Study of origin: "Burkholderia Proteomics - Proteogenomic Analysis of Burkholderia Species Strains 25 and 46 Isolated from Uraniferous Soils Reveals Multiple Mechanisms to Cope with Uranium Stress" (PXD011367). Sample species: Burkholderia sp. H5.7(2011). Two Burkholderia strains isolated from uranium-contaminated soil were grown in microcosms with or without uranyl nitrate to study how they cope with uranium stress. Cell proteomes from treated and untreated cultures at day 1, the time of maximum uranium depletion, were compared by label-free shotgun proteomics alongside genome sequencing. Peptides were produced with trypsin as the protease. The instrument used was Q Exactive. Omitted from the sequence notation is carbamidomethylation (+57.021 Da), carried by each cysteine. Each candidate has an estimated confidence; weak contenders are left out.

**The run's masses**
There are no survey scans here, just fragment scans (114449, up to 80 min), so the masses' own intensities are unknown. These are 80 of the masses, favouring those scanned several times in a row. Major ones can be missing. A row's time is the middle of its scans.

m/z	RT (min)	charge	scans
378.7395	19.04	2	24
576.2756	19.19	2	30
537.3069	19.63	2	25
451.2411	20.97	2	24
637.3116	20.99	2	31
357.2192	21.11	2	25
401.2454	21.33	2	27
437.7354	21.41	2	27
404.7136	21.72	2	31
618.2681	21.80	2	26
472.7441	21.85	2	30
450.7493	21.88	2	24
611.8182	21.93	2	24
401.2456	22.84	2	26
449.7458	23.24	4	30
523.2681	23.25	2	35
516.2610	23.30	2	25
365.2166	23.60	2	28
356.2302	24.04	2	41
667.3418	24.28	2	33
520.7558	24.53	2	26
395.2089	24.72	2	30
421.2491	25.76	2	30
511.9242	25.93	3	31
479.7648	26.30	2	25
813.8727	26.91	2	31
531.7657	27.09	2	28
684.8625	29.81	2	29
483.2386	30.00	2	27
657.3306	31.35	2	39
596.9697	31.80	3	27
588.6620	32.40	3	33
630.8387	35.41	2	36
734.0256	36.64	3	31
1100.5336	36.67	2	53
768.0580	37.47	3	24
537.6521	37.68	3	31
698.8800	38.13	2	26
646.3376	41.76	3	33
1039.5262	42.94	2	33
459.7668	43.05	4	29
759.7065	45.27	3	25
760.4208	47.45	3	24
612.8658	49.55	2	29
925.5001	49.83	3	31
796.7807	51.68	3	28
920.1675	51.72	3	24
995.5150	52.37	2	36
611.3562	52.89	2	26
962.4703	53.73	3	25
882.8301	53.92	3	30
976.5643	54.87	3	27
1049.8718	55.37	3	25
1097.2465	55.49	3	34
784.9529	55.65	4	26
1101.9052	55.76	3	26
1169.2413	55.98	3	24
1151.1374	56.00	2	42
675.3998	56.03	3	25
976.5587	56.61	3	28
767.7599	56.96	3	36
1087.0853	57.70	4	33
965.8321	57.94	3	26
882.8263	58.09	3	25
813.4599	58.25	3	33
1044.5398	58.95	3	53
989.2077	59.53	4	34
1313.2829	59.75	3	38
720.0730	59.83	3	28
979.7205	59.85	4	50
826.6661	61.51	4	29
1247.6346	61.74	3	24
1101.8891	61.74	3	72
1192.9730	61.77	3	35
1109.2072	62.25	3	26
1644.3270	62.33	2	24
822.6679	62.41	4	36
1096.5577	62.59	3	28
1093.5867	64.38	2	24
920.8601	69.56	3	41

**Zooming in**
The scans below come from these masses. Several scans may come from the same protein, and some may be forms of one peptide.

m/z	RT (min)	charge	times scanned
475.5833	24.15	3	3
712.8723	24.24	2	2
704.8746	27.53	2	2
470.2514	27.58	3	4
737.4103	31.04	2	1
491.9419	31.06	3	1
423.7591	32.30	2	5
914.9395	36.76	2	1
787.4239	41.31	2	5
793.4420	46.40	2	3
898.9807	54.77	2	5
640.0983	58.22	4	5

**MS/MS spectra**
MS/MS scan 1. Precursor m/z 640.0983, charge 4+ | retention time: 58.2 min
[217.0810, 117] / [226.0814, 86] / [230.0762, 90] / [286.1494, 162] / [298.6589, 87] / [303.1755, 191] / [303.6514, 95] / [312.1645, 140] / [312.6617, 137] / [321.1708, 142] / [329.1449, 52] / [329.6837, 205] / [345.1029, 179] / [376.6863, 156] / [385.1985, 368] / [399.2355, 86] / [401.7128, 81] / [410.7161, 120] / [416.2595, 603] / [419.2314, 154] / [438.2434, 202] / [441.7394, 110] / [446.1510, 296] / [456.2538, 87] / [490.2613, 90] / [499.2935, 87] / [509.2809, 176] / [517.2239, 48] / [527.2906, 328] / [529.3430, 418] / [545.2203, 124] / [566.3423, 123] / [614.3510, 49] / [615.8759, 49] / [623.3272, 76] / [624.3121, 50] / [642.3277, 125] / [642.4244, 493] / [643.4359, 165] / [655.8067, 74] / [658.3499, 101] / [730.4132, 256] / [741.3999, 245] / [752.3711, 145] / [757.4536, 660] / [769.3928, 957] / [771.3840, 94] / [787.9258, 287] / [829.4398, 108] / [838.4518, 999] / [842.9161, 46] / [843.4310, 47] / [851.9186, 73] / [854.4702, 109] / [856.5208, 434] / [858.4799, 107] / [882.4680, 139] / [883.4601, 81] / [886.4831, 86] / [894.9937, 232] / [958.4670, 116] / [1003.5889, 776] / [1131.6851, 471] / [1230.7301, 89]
Annotation: none made
Top candidate: unidentified

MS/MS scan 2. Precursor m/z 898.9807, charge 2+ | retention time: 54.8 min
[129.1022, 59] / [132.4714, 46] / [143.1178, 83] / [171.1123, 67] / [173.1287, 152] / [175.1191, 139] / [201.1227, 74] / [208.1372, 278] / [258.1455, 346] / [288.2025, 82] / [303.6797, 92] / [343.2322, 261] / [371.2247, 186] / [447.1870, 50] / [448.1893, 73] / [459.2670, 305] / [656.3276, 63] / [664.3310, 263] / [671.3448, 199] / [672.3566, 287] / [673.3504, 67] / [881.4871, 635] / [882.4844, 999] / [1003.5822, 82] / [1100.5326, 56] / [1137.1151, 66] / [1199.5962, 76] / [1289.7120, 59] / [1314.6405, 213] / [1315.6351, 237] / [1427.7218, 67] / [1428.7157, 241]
Annotation: none made
Top candidate: none found

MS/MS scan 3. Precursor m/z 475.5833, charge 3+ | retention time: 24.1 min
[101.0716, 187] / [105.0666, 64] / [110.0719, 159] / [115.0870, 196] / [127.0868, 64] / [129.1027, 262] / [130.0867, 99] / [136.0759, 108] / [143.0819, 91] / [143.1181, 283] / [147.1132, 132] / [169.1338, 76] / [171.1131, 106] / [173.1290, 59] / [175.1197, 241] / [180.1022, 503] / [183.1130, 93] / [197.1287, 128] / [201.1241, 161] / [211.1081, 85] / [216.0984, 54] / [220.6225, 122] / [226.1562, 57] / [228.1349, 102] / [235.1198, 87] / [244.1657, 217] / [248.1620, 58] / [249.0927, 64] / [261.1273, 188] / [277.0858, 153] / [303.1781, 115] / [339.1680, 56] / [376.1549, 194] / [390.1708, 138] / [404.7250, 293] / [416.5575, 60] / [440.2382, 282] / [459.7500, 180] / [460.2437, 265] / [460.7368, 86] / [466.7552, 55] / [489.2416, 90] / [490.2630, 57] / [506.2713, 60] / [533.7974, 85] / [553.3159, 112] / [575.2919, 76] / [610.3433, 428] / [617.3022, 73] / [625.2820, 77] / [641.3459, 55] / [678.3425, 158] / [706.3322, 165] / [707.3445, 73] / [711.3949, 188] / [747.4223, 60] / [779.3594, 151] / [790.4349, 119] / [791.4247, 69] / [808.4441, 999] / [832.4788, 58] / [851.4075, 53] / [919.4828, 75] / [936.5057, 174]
Annotation: 101.0716 -> immonium Q, 110.0719 -> immonium H, 143.1181 -> int(GL-CO), 171.1131 -> int(GL), 175.1197 -> y_1, 197.1287 -> b_2-CH4SO, 220.6225 -> y_3++, 228.1349 -> int(VQ), 249.0927 -> int(M[Oxidation]E-CO), 261.1273 -> b_2, 277.0858 -> int(M[Oxidation]E), 303.1781 -> y_2, 376.1549 -> int(M[Oxidation]EV), 390.1708 -> b_3, 404.7250 -> y_7++, 440.2382 -> y_3, 459.7500 -> y_8-H2O++, 460.2437 -> y_8-NH3++, 489.2416 -> b_4, 506.2713 -> int(PTGLH), 610.3433 -> y_5, 617.3022 -> b_5, 711.3949 -> y_6, 790.4349 -> y_7-H2O, 791.4247 -> y_7-NH3, 808.4441 -> y_7, 919.4828 -> y_8-NH3, 936.5057 -> y_8
Top candidate: IM[Oxidation]EVQPTGLHQR
How sure: 0.99
From: Fructose-1,6-bisphosphatase class 1 (fbp, A0AB74DCR4, Burkholderia ubonensis)

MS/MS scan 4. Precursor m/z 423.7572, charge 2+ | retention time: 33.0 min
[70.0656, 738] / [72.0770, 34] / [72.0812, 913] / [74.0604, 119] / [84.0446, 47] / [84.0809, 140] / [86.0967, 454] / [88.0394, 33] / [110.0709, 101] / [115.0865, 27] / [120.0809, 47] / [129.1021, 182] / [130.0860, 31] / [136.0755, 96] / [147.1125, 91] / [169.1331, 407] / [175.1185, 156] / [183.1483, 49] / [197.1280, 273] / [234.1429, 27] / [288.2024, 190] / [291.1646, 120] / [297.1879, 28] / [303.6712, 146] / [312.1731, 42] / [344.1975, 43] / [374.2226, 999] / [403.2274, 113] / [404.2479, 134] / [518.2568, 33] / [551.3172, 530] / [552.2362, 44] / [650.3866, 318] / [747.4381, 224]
Annotation: 70.0656 -> immonium P, 72.0812 -> immonium V, 84.0809 -> immonium K-NH3, 86.0967 -> immonium L/I, 120.0809 -> immonium F, 129.1021 -> y_1-H2O, 130.0860 -> y_1-NH3, 147.1125 -> y_1, 169.1331 -> a_2, 197.1280 -> b_2, 234.1429 -> y_2, 291.1646 -> y_3, 344.1975 -> int(PVF), 374.2226 -> y_7++, 404.2479 -> y_4, 551.3172 -> y_5, 650.3866 -> y_6, 747.4381 -> y_7
Top candidate: VPVFLGSK
How sure: 0.99
From: Fructose-1,6-bisphosphatase class 1 (fbp, A0AB74DCR4, Burkholderia ubonensis)

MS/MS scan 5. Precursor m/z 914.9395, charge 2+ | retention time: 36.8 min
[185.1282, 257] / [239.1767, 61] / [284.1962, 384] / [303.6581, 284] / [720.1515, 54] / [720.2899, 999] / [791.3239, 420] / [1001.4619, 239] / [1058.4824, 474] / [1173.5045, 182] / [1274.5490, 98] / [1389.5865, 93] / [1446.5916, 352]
Annotation: 185.1282 -> b_2, 284.1962 -> b_3, 720.2899 -> y_6, 791.3239 -> y_7, 1001.4619 -> y_9, 1058.4824 -> y_10, 1173.5045 -> y_11, 1274.5490 -> y_12, 1389.5865 -> y_13, 1446.5916 -> y_14
Top candidate: LAVVGDTDGPIAPCGACR
How sure: 0.99
From: Cytidine deaminase (cdd, A0AA88ZAW2, Burkholderia cepacia)

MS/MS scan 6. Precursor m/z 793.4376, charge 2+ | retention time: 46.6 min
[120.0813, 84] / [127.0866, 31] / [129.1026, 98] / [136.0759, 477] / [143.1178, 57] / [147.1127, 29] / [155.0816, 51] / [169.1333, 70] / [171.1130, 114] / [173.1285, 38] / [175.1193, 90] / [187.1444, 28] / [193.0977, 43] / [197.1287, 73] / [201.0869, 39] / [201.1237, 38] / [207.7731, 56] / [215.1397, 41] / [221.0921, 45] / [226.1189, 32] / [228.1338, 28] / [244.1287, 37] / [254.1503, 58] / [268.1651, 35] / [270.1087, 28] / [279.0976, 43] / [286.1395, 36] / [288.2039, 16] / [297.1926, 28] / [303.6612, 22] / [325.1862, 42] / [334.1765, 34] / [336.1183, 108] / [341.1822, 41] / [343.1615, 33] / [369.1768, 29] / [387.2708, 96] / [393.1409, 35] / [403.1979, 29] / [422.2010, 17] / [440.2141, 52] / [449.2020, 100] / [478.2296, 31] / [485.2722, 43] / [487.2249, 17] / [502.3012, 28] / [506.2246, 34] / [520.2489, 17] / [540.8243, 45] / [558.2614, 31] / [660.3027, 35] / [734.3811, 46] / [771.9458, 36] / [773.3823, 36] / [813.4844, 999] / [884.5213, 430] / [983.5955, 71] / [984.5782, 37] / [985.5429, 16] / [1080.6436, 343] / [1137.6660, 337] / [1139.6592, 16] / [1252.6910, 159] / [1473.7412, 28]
Annotation: 127.0866 -> int(GP-CO), 136.0759 -> immonium Y, 143.1178 -> a_2, 155.0816 -> int(GP), 169.1333 -> int(PV-CO), 171.1130 -> b_2, 175.1193 -> y_1, 187.1444 -> int(TL-CO), 193.0977 -> int(GY-CO), 197.1287 -> int(PV), 215.1397 -> int(TL), 221.0921 -> int(GY), 254.1503 -> int(GPV), 268.1651 -> int(PVA), 270.1087 -> int(DGP), 279.0976 -> int(YD), 288.2039 -> y_2, 325.1862 -> int(GPVA), 334.1765 -> b_3, 336.1183 -> int(GYD), 369.1768 -> int(DGPV), 387.2708 -> y_3, 393.1409 -> int(GYDG), 449.2020 -> b_4, 478.2296 -> a_5, 485.2722 -> y_4-NH3, 502.3012 -> y_4, 506.2246 -> b_5, 540.8243 -> y_10++, 773.3823 -> b_8, 813.4844 -> y_7, 884.5213 -> y_8, 983.5955 -> y_9, 1080.6436 -> y_10, 1137.6660 -> y_11, 1252.6910 -> y_12
Top candidate: IGYDGPVAPTLDVLR
How sure: 0.99
From: Arylamine N-acetyltransferase (DF015_33035, A0AB74CXE5, Burkholderia ubonensis)

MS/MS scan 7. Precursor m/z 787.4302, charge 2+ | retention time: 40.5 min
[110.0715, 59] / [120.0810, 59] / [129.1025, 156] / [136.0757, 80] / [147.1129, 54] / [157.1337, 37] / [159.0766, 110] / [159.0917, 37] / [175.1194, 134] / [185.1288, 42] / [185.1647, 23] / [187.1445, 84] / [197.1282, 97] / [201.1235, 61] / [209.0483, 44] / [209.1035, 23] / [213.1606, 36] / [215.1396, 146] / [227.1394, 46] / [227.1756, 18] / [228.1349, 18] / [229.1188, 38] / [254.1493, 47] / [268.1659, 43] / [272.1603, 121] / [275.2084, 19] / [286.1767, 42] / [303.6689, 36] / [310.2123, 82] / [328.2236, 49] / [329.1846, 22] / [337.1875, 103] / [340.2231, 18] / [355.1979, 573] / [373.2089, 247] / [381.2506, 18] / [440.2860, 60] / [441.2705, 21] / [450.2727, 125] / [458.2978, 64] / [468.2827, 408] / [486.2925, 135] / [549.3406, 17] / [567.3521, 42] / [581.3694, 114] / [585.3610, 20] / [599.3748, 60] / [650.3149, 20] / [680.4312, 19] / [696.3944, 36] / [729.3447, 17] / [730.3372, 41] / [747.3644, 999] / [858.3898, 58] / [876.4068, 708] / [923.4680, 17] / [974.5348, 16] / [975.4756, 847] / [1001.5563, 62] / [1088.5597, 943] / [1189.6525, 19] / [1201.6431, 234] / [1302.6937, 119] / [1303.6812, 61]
Annotation: none made
Top candidate: no reliable match

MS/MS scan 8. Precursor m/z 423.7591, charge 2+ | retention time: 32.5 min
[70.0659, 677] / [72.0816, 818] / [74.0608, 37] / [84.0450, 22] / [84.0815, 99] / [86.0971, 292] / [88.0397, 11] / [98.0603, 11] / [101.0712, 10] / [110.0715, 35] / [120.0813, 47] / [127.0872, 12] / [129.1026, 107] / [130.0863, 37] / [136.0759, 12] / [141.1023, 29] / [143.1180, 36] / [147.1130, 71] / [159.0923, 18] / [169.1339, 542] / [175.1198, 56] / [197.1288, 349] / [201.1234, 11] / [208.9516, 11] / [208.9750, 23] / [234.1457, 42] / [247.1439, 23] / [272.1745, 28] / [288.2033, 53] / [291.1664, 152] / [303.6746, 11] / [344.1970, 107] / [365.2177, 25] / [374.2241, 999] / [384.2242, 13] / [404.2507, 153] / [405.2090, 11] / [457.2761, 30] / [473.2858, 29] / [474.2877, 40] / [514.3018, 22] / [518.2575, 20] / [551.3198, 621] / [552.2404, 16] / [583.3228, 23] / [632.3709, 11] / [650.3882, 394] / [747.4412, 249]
Same precursor as scan 4 and at about the same time. The peaks in common include scan 4's y_1, y_2, y_3, y_4, y_5, y_6, y_7 and y_7++.
Annotation: 70.0659 -> immonium P, 72.0816 -> immonium V, 84.0815 -> immonium K-NH3, 86.0971 -> immonium L/I, 120.0813 -> immonium F, 129.1026 -> y_1-H2O, 130.0863 -> y_1-NH3, 147.1130 -> y_1, 169.1339 -> a_2, 197.1288 -> b_2, 234.1457 -> y_2, 247.1439 -> int(VF), 291.1664 -> y_3, 344.1970 -> int(PVF), 365.2177 -> y_7-H2O++, 374.2241 -> y_7++, 404.2507 -> y_4, 514.3018 -> int(PVFLG), 551.3198 -> y_5, 650.3882 -> y_6, 747.4412 -> y_7
Top candidate: VPVFLGSK
How sure: 0.99
From: Fructose-1,6-bisphosphatase class 1 (fbp, A0AB74DCR4, Burkholderia ubonensis)

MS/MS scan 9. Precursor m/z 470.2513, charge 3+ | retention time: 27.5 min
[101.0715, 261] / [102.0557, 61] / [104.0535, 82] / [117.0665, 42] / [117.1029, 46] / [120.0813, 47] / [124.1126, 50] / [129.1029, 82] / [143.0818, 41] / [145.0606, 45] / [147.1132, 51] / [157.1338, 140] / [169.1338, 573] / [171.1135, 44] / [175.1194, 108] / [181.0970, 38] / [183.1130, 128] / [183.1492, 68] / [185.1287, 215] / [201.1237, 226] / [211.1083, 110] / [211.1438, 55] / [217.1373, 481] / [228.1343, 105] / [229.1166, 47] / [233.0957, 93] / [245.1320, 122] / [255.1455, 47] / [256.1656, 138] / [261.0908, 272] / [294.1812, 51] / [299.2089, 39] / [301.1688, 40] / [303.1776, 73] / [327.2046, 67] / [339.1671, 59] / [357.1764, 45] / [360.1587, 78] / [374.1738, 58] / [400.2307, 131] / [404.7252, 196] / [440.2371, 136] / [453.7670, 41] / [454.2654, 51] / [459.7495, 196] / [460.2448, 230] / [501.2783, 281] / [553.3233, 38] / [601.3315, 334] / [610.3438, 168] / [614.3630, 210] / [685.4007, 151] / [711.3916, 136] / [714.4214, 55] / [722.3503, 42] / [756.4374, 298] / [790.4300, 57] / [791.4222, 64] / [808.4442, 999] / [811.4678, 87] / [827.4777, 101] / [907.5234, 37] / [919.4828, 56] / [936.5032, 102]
Compared with scan 3, the neutral mass is about 16.00 Da lighter. The peaks in common include scan 3's y_1, y_2, y_3, y_5, y_6, y_7, y_7++ and y_8. Shifted by that mass: scan 3's b_2 to 245.1320, b_3 to 374.1738.
Annotation: 101.0715 -> immonium Q, 102.0557 -> immonium E, 104.0535 -> immonium M, 175.1194 -> y_1, 217.1373 -> a_2, 245.1320 -> b_2, 303.1776 -> y_2, 339.1671 -> int(EVQ-H2O), 357.1764 -> int(EVQ), 360.1587 -> int(MEV), 374.1738 -> b_3, 404.7252 -> y_7++, 440.2371 -> y_3, 459.7495 -> y_8-H2O++, 460.2448 -> y_8-NH3++, 553.3233 -> y_4, 610.3438 -> y_5, 711.3916 -> y_6, 790.4300 -> y_7-H2O, 791.4222 -> y_7-NH3, 808.4442 -> y_7, 919.4828 -> y_8-NH3, 936.5032 -> y_8
Top candidate: IMEVQPTGLHQR
How sure: 0.99
From: Fructose-1,6-bisphosphatase class 1 (fbp, A0AB74DCR4, Burkholderia ubonensis)

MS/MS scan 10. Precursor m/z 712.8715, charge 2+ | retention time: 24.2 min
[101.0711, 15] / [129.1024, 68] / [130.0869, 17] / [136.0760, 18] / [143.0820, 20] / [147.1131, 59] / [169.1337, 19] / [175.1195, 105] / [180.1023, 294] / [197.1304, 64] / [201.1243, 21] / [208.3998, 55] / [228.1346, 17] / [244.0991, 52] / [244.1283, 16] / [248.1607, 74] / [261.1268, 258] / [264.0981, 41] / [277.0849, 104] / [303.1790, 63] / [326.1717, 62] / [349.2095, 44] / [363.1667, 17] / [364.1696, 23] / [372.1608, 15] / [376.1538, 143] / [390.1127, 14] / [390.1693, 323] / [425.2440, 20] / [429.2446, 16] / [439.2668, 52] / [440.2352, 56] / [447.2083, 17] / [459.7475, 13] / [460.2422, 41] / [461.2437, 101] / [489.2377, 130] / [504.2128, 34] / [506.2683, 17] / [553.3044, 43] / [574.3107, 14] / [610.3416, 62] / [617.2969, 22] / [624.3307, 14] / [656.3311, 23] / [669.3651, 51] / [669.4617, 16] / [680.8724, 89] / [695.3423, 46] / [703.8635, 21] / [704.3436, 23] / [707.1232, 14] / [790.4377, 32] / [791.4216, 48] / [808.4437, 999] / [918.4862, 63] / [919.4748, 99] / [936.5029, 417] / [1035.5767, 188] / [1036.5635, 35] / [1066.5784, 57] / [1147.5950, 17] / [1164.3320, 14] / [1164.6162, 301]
The same neutral mass as scan 3, at another charge and at about the same time. Recurring here: that scan's b_4, b_5, y_1, y_2, y_3, y_5, y_7 and y_8.
Annotation: 101.0711 -> immonium Q, 175.1195 -> y_1, 197.1304 -> b_2-CH4SO, 228.1346 -> int(VQ), 261.1268 -> b_2, 277.0849 -> int(M[Oxidation]E), 303.1790 -> y_2, 326.1717 -> b_3-CH4SO, 372.1608 -> b_3-H2O, 376.1538 -> int(M[Oxidation]EV), 390.1693 -> b_3, 440.2352 -> y_3, 459.7475 -> y_8-H2O++, 460.2422 -> y_8-NH3++, 461.2437 -> a_4, 489.2377 -> b_4, 504.2128 -> int(M[Oxidation]EVQ), 610.3416 -> y_5, 617.2969 -> b_5, 624.3307 -> y_11-CH4SO++, 656.3311 -> y_11++, 680.8724 -> prec-CH4SO++, 703.8635 -> prec-H2O++, 790.4377 -> y_7-H2O, 791.4216 -> y_7-NH3, 808.4437 -> y_7, 918.4862 -> y_8-H2O, 919.4748 -> y_8-NH3, 936.5029 -> y_8, 1035.5767 -> y_9, 1147.5950 -> y_10-NH3, 1164.6162 -> y_10
Top candidate: IM[Oxidation]EVQPTGLHQR
How sure: 0.99
From: Fructose-1,6-bisphosphatase class 1 (fbp, A0AB74DCR4, Burkholderia ubonensis)

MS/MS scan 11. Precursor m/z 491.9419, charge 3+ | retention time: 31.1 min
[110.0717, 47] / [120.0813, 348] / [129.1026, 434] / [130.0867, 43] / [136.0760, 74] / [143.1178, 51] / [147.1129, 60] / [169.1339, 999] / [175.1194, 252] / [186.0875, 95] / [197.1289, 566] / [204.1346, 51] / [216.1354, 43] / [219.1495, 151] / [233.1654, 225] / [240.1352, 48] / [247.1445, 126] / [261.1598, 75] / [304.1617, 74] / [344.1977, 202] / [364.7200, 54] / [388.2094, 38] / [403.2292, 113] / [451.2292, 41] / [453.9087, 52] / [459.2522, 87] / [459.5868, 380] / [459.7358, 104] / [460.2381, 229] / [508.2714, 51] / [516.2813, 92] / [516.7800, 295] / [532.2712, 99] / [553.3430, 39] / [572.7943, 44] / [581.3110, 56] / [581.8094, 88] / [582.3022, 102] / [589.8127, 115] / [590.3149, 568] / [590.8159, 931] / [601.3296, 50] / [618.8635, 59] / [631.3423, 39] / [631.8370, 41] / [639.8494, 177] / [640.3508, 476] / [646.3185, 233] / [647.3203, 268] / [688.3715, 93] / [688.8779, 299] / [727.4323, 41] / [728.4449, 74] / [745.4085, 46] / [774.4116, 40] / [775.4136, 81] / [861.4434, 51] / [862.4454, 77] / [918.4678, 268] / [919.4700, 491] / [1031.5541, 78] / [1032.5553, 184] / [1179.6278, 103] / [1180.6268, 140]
Against scan 8, this peptide measures about 627.30 Da heavier. The peaks in common include that scan's b_2. Moved by the same mass: scan 8's y_1 to 774.4116 (y_6 here), y_2 to 861.4434 (y_7 here), y_3 to 918.4678 (y_8 here), y_4 to 1031.5541 (y_9 here).
Annotation: 120.0813 -> immonium F, 169.1339 -> a_2, 175.1194 -> y_1, 197.1289 -> b_2, 304.1617 -> y_2, 344.1977 -> int(PVF), 403.2292 -> y_3, 459.7358 -> y_8++, 516.2813 -> y_9++, 532.2712 -> y_4, 589.8127 -> y_10++, 646.3185 -> y_5, 774.4116 -> y_6, 861.4434 -> y_7, 918.4678 -> y_8, 1031.5541 -> y_9
Top candidate: VPVFLGSKNEVER
How sure: 0.99
From: Fructose-1,6-bisphosphatase class 1 (fbp, A0AB74DCR4, Burkholderia ubonensis)

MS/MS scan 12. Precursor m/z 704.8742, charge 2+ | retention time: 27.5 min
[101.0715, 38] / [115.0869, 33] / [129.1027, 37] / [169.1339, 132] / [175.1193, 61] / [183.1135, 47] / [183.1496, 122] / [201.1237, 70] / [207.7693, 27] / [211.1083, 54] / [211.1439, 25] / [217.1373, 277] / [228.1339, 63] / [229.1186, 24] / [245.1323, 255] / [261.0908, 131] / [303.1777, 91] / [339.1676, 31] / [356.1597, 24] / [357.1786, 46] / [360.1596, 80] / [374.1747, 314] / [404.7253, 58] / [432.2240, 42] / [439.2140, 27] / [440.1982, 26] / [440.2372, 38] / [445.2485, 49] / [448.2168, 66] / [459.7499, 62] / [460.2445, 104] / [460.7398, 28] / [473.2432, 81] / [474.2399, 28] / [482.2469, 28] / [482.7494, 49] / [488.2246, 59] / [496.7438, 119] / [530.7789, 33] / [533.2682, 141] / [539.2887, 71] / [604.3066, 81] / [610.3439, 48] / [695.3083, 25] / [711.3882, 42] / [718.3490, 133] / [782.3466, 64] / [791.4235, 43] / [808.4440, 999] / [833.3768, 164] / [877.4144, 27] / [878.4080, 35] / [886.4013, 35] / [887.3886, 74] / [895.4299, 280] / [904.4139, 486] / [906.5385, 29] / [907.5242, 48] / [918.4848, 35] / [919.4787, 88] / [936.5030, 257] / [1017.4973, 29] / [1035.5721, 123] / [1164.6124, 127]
Same neutral mass as scan 9, at another charge and at about the same time. Shared peaks include that scan's y_1, y_2, y_3, y_5, y_6, y_7, y_7++ and y_8.
Annotation: 101.0715 -> immonium Q, 175.1193 -> y_1, 201.1237 -> int(EV-CO), 211.1083 -> int(EV-H2O), 217.1373 -> a_2, 228.1339 -> int(VQ), 229.1186 -> int(EV), 245.1323 -> b_2, 261.0908 -> int(ME), 303.1777 -> y_2, 339.1676 -> int(EVQ-H2O), 357.1786 -> int(EVQ), 360.1596 -> int(MEV), 374.1747 -> b_3, 404.7253 -> y_7++, 440.2372 -> y_3, 445.2485 -> a_4, 459.7499 -> y_8-H2O++, 460.2445 -> y_8-NH3++, 473.2432 -> b_4, 610.3439 -> y_5, 711.3882 -> y_6, 791.4235 -> y_7-NH3, 808.4440 -> y_7, 918.4848 -> y_8-H2O, 919.4787 -> y_8-NH3, 936.5030 -> y_8, 1035.5721 -> y_9, 1164.6124 -> y_10
Top candidate: IMEVQPTGLHQR
How sure: 0.99
From: Fructose-1,6-bisphosphatase class 1 (fbp, A0AB74DCR4, Burkholderia ubonensis)

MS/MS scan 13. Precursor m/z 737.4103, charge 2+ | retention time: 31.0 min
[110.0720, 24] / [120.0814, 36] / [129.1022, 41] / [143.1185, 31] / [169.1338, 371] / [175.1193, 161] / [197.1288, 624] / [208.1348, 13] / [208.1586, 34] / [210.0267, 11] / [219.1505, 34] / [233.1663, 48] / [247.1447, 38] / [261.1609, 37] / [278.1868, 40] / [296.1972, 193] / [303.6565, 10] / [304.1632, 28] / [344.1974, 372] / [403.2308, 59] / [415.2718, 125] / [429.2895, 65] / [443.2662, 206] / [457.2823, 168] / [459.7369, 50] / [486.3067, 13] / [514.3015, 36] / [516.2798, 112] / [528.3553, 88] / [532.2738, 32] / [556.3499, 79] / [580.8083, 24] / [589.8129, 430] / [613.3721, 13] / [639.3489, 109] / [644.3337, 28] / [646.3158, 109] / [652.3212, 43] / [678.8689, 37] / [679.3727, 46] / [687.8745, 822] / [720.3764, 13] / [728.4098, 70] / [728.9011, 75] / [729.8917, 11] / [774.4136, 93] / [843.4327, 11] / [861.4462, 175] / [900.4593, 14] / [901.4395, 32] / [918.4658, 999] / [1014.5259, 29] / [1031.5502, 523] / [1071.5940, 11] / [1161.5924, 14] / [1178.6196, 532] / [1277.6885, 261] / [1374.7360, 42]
The same neutral mass as scan 11, in a different charge state and at about the same time. Shared peaks include that scan's y_5, y_6, y_7, y_8, y_8++, y_9, y_9++ and y_10++.
Annotation: 120.0814 -> immonium F, 169.1338 -> a_2, 175.1193 -> y_1, 197.1288 -> b_2, 219.1505 -> int(VF-CO), 233.1663 -> int(FL-CO), 247.1447 -> int(VF), 261.1609 -> int(FL), 278.1868 -> b_3-H2O, 296.1972 -> b_3, 304.1632 -> y_2, 344.1974 -> int(PVF), 403.2308 -> y_3, 415.2718 -> a_4, 443.2662 -> b_4, 457.2823 -> int(PVFL), 459.7369 -> y_8++, 514.3015 -> int(PVFLG), 516.2798 -> y_9++, 528.3553 -> a_5, 532.2738 -> y_4, 556.3499 -> b_5, 580.8083 -> y_10-H2O++, 589.8129 -> y_10++, 613.3721 -> b_6, 639.3489 -> y_11++, 646.3158 -> y_5, 678.8689 -> y_12-H2O++, 679.3727 -> y_12-H2O++ M+1, 687.8745 -> y_12++, 728.4098 -> prec-H2O++, 728.9011 -> prec-NH3++, 774.4136 -> y_6, 843.4327 -> y_7-H2O, 861.4462 -> y_7, 900.4593 -> y_8-H2O, 901.4395 -> y_8-NH3, 918.4658 -> y_8, 1014.5259 -> y_9-NH3, 1031.5502 -> y_9, 1071.5940 -> b_10, 1161.5924 -> y_10-NH3, 1178.6196 -> y_10, 1277.6885 -> y_11, 1374.7360 -> y_12
Top candidate: VPVFLGSKNEVER
How sure: 0.99
From: Fructose-1,6-bisphosphatase class 1 (fbp, A0AB74DCR4, Burkholderia ubonensis)

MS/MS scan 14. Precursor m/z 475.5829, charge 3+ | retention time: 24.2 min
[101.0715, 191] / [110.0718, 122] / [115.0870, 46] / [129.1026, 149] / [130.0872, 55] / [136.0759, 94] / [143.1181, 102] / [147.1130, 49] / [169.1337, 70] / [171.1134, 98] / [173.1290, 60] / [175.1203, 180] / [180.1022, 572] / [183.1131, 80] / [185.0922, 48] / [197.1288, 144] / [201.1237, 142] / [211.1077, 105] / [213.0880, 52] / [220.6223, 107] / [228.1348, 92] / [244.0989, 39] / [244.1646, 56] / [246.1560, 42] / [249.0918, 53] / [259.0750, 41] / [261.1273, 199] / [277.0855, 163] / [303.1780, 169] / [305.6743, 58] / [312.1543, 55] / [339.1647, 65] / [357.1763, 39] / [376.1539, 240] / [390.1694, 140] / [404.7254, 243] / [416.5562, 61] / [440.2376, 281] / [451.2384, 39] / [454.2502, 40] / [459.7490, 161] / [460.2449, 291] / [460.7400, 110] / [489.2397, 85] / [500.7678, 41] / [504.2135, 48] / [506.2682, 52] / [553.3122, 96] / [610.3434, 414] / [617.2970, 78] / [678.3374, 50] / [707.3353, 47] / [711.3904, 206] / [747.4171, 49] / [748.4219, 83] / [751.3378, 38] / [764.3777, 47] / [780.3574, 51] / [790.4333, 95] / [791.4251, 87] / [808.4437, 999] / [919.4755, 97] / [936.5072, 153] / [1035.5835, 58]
Same precursor as scan 3 and at about the same time. Recurring here: scan 3's y_2, y_3, y_3++, y_5, y_6, y_7, y_7++ and y_8.
Annotation: 101.0715 -> immonium Q, 110.0718 -> immonium H, 143.1181 -> int(GL-CO), 171.1134 -> int(GL), 175.1203 -> y_1, 197.1288 -> b_2-CH4SO, 220.6223 -> y_3++, 228.1348 -> int(VQ), 249.0918 -> int(M[Oxidation]E-CO), 259.0750 -> int(M[Oxidation]E-H2O), 261.1273 -> b_2, 277.0855 -> int(M[Oxidation]E), 303.1780 -> y_2, 305.6743 -> y_5++, 339.1647 -> int(EVQ-H2O), 357.1763 -> int(EVQ), 376.1539 -> int(M[Oxidation]EV), 390.1694 -> b_3, 404.7254 -> y_7++, 440.2376 -> y_3, 454.2502 -> prec-CH4SO+++, 459.7490 -> y_8-H2O++, 460.2449 -> y_8-NH3++, 489.2397 -> b_4, 504.2135 -> int(M[Oxidation]EVQ), 610.3434 -> y_5, 617.2970 -> b_5, 711.3904 -> y_6, 790.4333 -> y_7-H2O, 808.4437 -> y_7, 919.4755 -> y_8-NH3, 936.5072 -> y_8
Top candidate: IM[Oxidation]EVQPTGLHQR
How sure: 0.99
From: Fructose-1,6-bisphosphatase class 1 (fbp, A0AB74DCR4, Burkholderia ubonensis)

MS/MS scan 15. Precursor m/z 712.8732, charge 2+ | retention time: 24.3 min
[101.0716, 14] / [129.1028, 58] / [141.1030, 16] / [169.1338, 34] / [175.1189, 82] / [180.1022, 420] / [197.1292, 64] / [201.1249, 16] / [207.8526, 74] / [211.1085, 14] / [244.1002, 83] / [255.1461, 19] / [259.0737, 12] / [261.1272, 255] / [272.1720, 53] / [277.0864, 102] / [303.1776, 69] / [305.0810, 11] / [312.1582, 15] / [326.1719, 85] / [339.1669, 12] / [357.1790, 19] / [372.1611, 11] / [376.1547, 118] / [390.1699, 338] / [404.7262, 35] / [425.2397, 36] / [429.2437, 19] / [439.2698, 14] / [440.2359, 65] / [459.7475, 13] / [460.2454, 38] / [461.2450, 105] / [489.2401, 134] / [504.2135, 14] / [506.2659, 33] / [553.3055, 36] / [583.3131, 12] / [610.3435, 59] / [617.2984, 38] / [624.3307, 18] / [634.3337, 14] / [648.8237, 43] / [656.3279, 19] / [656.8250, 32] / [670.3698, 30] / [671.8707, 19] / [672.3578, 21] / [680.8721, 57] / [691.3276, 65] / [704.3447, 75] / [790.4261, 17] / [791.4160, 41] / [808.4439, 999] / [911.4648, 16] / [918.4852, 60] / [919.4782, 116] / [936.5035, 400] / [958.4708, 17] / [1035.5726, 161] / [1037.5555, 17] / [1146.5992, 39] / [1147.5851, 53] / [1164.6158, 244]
The same precursor as scan 10 and at about the same time. Shared peaks include scan 10's y_2, y_3, y_5, y_7, y_8, y_9, y_10 and y_11++.
Annotation: 101.0716 -> immonium Q, 175.1189 -> y_1, 197.1292 -> b_2-CH4SO, 259.0737 -> int(M[Oxidation]E-H2O), 261.1272 -> b_2, 277.0864 -> int(M[Oxidation]E), 303.1776 -> y_2, 326.1719 -> b_3-CH4SO, 339.1669 -> int(EVQ-H2O), 357.1790 -> int(EVQ), 372.1611 -> b_3-H2O, 376.1547 -> int(M[Oxidation]EV), 390.1699 -> b_3, 404.7262 -> y_7++, 425.2397 -> b_4-CH4SO, 440.2359 -> y_3, 459.7475 -> y_8-H2O++, 460.2454 -> y_8-NH3++, 461.2450 -> a_4, 489.2401 -> b_4, 504.2135 -> int(M[Oxidation]EVQ), 610.3435 -> y_5, 617.2984 -> b_5, 624.3307 -> y_11-CH4SO++, 634.3337 -> int(PTGLHQ), 656.3279 -> y_11++, 680.8721 -> prec-CH4SO++, 790.4261 -> y_7-H2O, 791.4160 -> y_7-NH3, 808.4439 -> y_7, 918.4852 -> y_8-H2O, 919.4782 -> y_8-NH3, 936.5035 -> y_8, 1035.5726 -> y_9, 1146.5992 -> y_10-H2O, 1147.5851 -> y_10-NH3, 1164.6158 -> y_10
Top candidate: IM[Oxidation]EVQPTGLHQR
How sure: 0.99
From: Fructose-1,6-bisphosphatase class 1 (fbp, A0AB74DCR4, Burkholderia ubonensis)

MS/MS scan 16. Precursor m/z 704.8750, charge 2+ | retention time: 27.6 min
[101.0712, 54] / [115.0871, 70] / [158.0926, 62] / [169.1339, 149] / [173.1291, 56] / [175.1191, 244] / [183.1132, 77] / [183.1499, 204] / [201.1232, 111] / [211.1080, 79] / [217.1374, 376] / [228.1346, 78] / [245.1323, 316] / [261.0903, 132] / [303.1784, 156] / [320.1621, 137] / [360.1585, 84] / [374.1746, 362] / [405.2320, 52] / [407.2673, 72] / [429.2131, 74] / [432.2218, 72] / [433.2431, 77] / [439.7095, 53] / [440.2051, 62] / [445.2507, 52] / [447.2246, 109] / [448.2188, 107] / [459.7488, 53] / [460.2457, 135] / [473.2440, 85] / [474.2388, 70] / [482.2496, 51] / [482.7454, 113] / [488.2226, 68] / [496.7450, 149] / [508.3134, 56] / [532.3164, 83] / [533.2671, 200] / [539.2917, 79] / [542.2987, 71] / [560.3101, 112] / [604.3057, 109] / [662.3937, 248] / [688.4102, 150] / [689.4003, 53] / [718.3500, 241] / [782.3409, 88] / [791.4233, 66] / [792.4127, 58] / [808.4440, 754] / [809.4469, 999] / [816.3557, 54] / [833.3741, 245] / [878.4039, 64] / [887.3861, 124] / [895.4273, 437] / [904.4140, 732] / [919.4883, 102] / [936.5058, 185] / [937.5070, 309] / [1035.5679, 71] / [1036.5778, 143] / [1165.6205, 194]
Same precursor as scan 12 and at about the same time. Shared peaks include that scan's b_2, b_3, b_4, y_1, y_2, y_7, y_8 and y_9.
Annotation: 101.0712 -> immonium Q, 158.0926 -> y_1-NH3, 175.1191 -> y_1, 217.1374 -> a_2, 245.1323 -> b_2, 303.1784 -> y_2, 360.1585 -> int(MEV), 374.1746 -> b_3, 445.2507 -> a_4, 459.7488 -> y_8-H2O++, 460.2457 -> y_8-NH3++, 473.2440 -> b_4, 791.4233 -> y_7-NH3, 808.4440 -> y_7, 936.5058 -> y_8, 1035.5679 -> y_9
Top candidate: IMEVQPTGLHQR
How sure: 0.99
From: Fructose-1,6-bisphosphatase class 1 (fbp, A0AB74DCR4, Burkholderia ubonensis)

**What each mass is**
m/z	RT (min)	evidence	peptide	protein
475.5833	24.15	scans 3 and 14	IM[Oxidation]EVQPTGLHQR	fbp
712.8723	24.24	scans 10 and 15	IM[Oxidation]EVQPTGLHQR	fbp
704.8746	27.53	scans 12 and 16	IMEVQPTGLHQR	fbp
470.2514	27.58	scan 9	IMEVQPTGLHQR	fbp
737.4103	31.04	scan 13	VPVFLGSKNEVER	fbp
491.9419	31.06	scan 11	VPVFLGSKNEVER	fbp
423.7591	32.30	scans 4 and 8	VPVFLGSK	fbp
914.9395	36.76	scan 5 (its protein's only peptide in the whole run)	LAVVGDTDGPIAPCGACR	cdd (rests on one peptide)
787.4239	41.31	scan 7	not assigned	-
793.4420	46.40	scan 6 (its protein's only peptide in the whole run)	IGYDGPVAPTLDVLR	Arylamine N-acetyltransferase (A0AB74CXE5) (rests on one peptide)
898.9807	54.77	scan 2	not assigned	-
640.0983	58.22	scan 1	not assigned	-

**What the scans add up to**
- Scans 3, 4, 8, 9, 10, 11, 12, 13, 14, 15 and 16: 3 peptides of Fructose-1,6-bisphosphatase class 1 (fbp, A0AB74DCR4, Burkholderia ubonensis). These scans cover residues 304-328 of its 337 residues.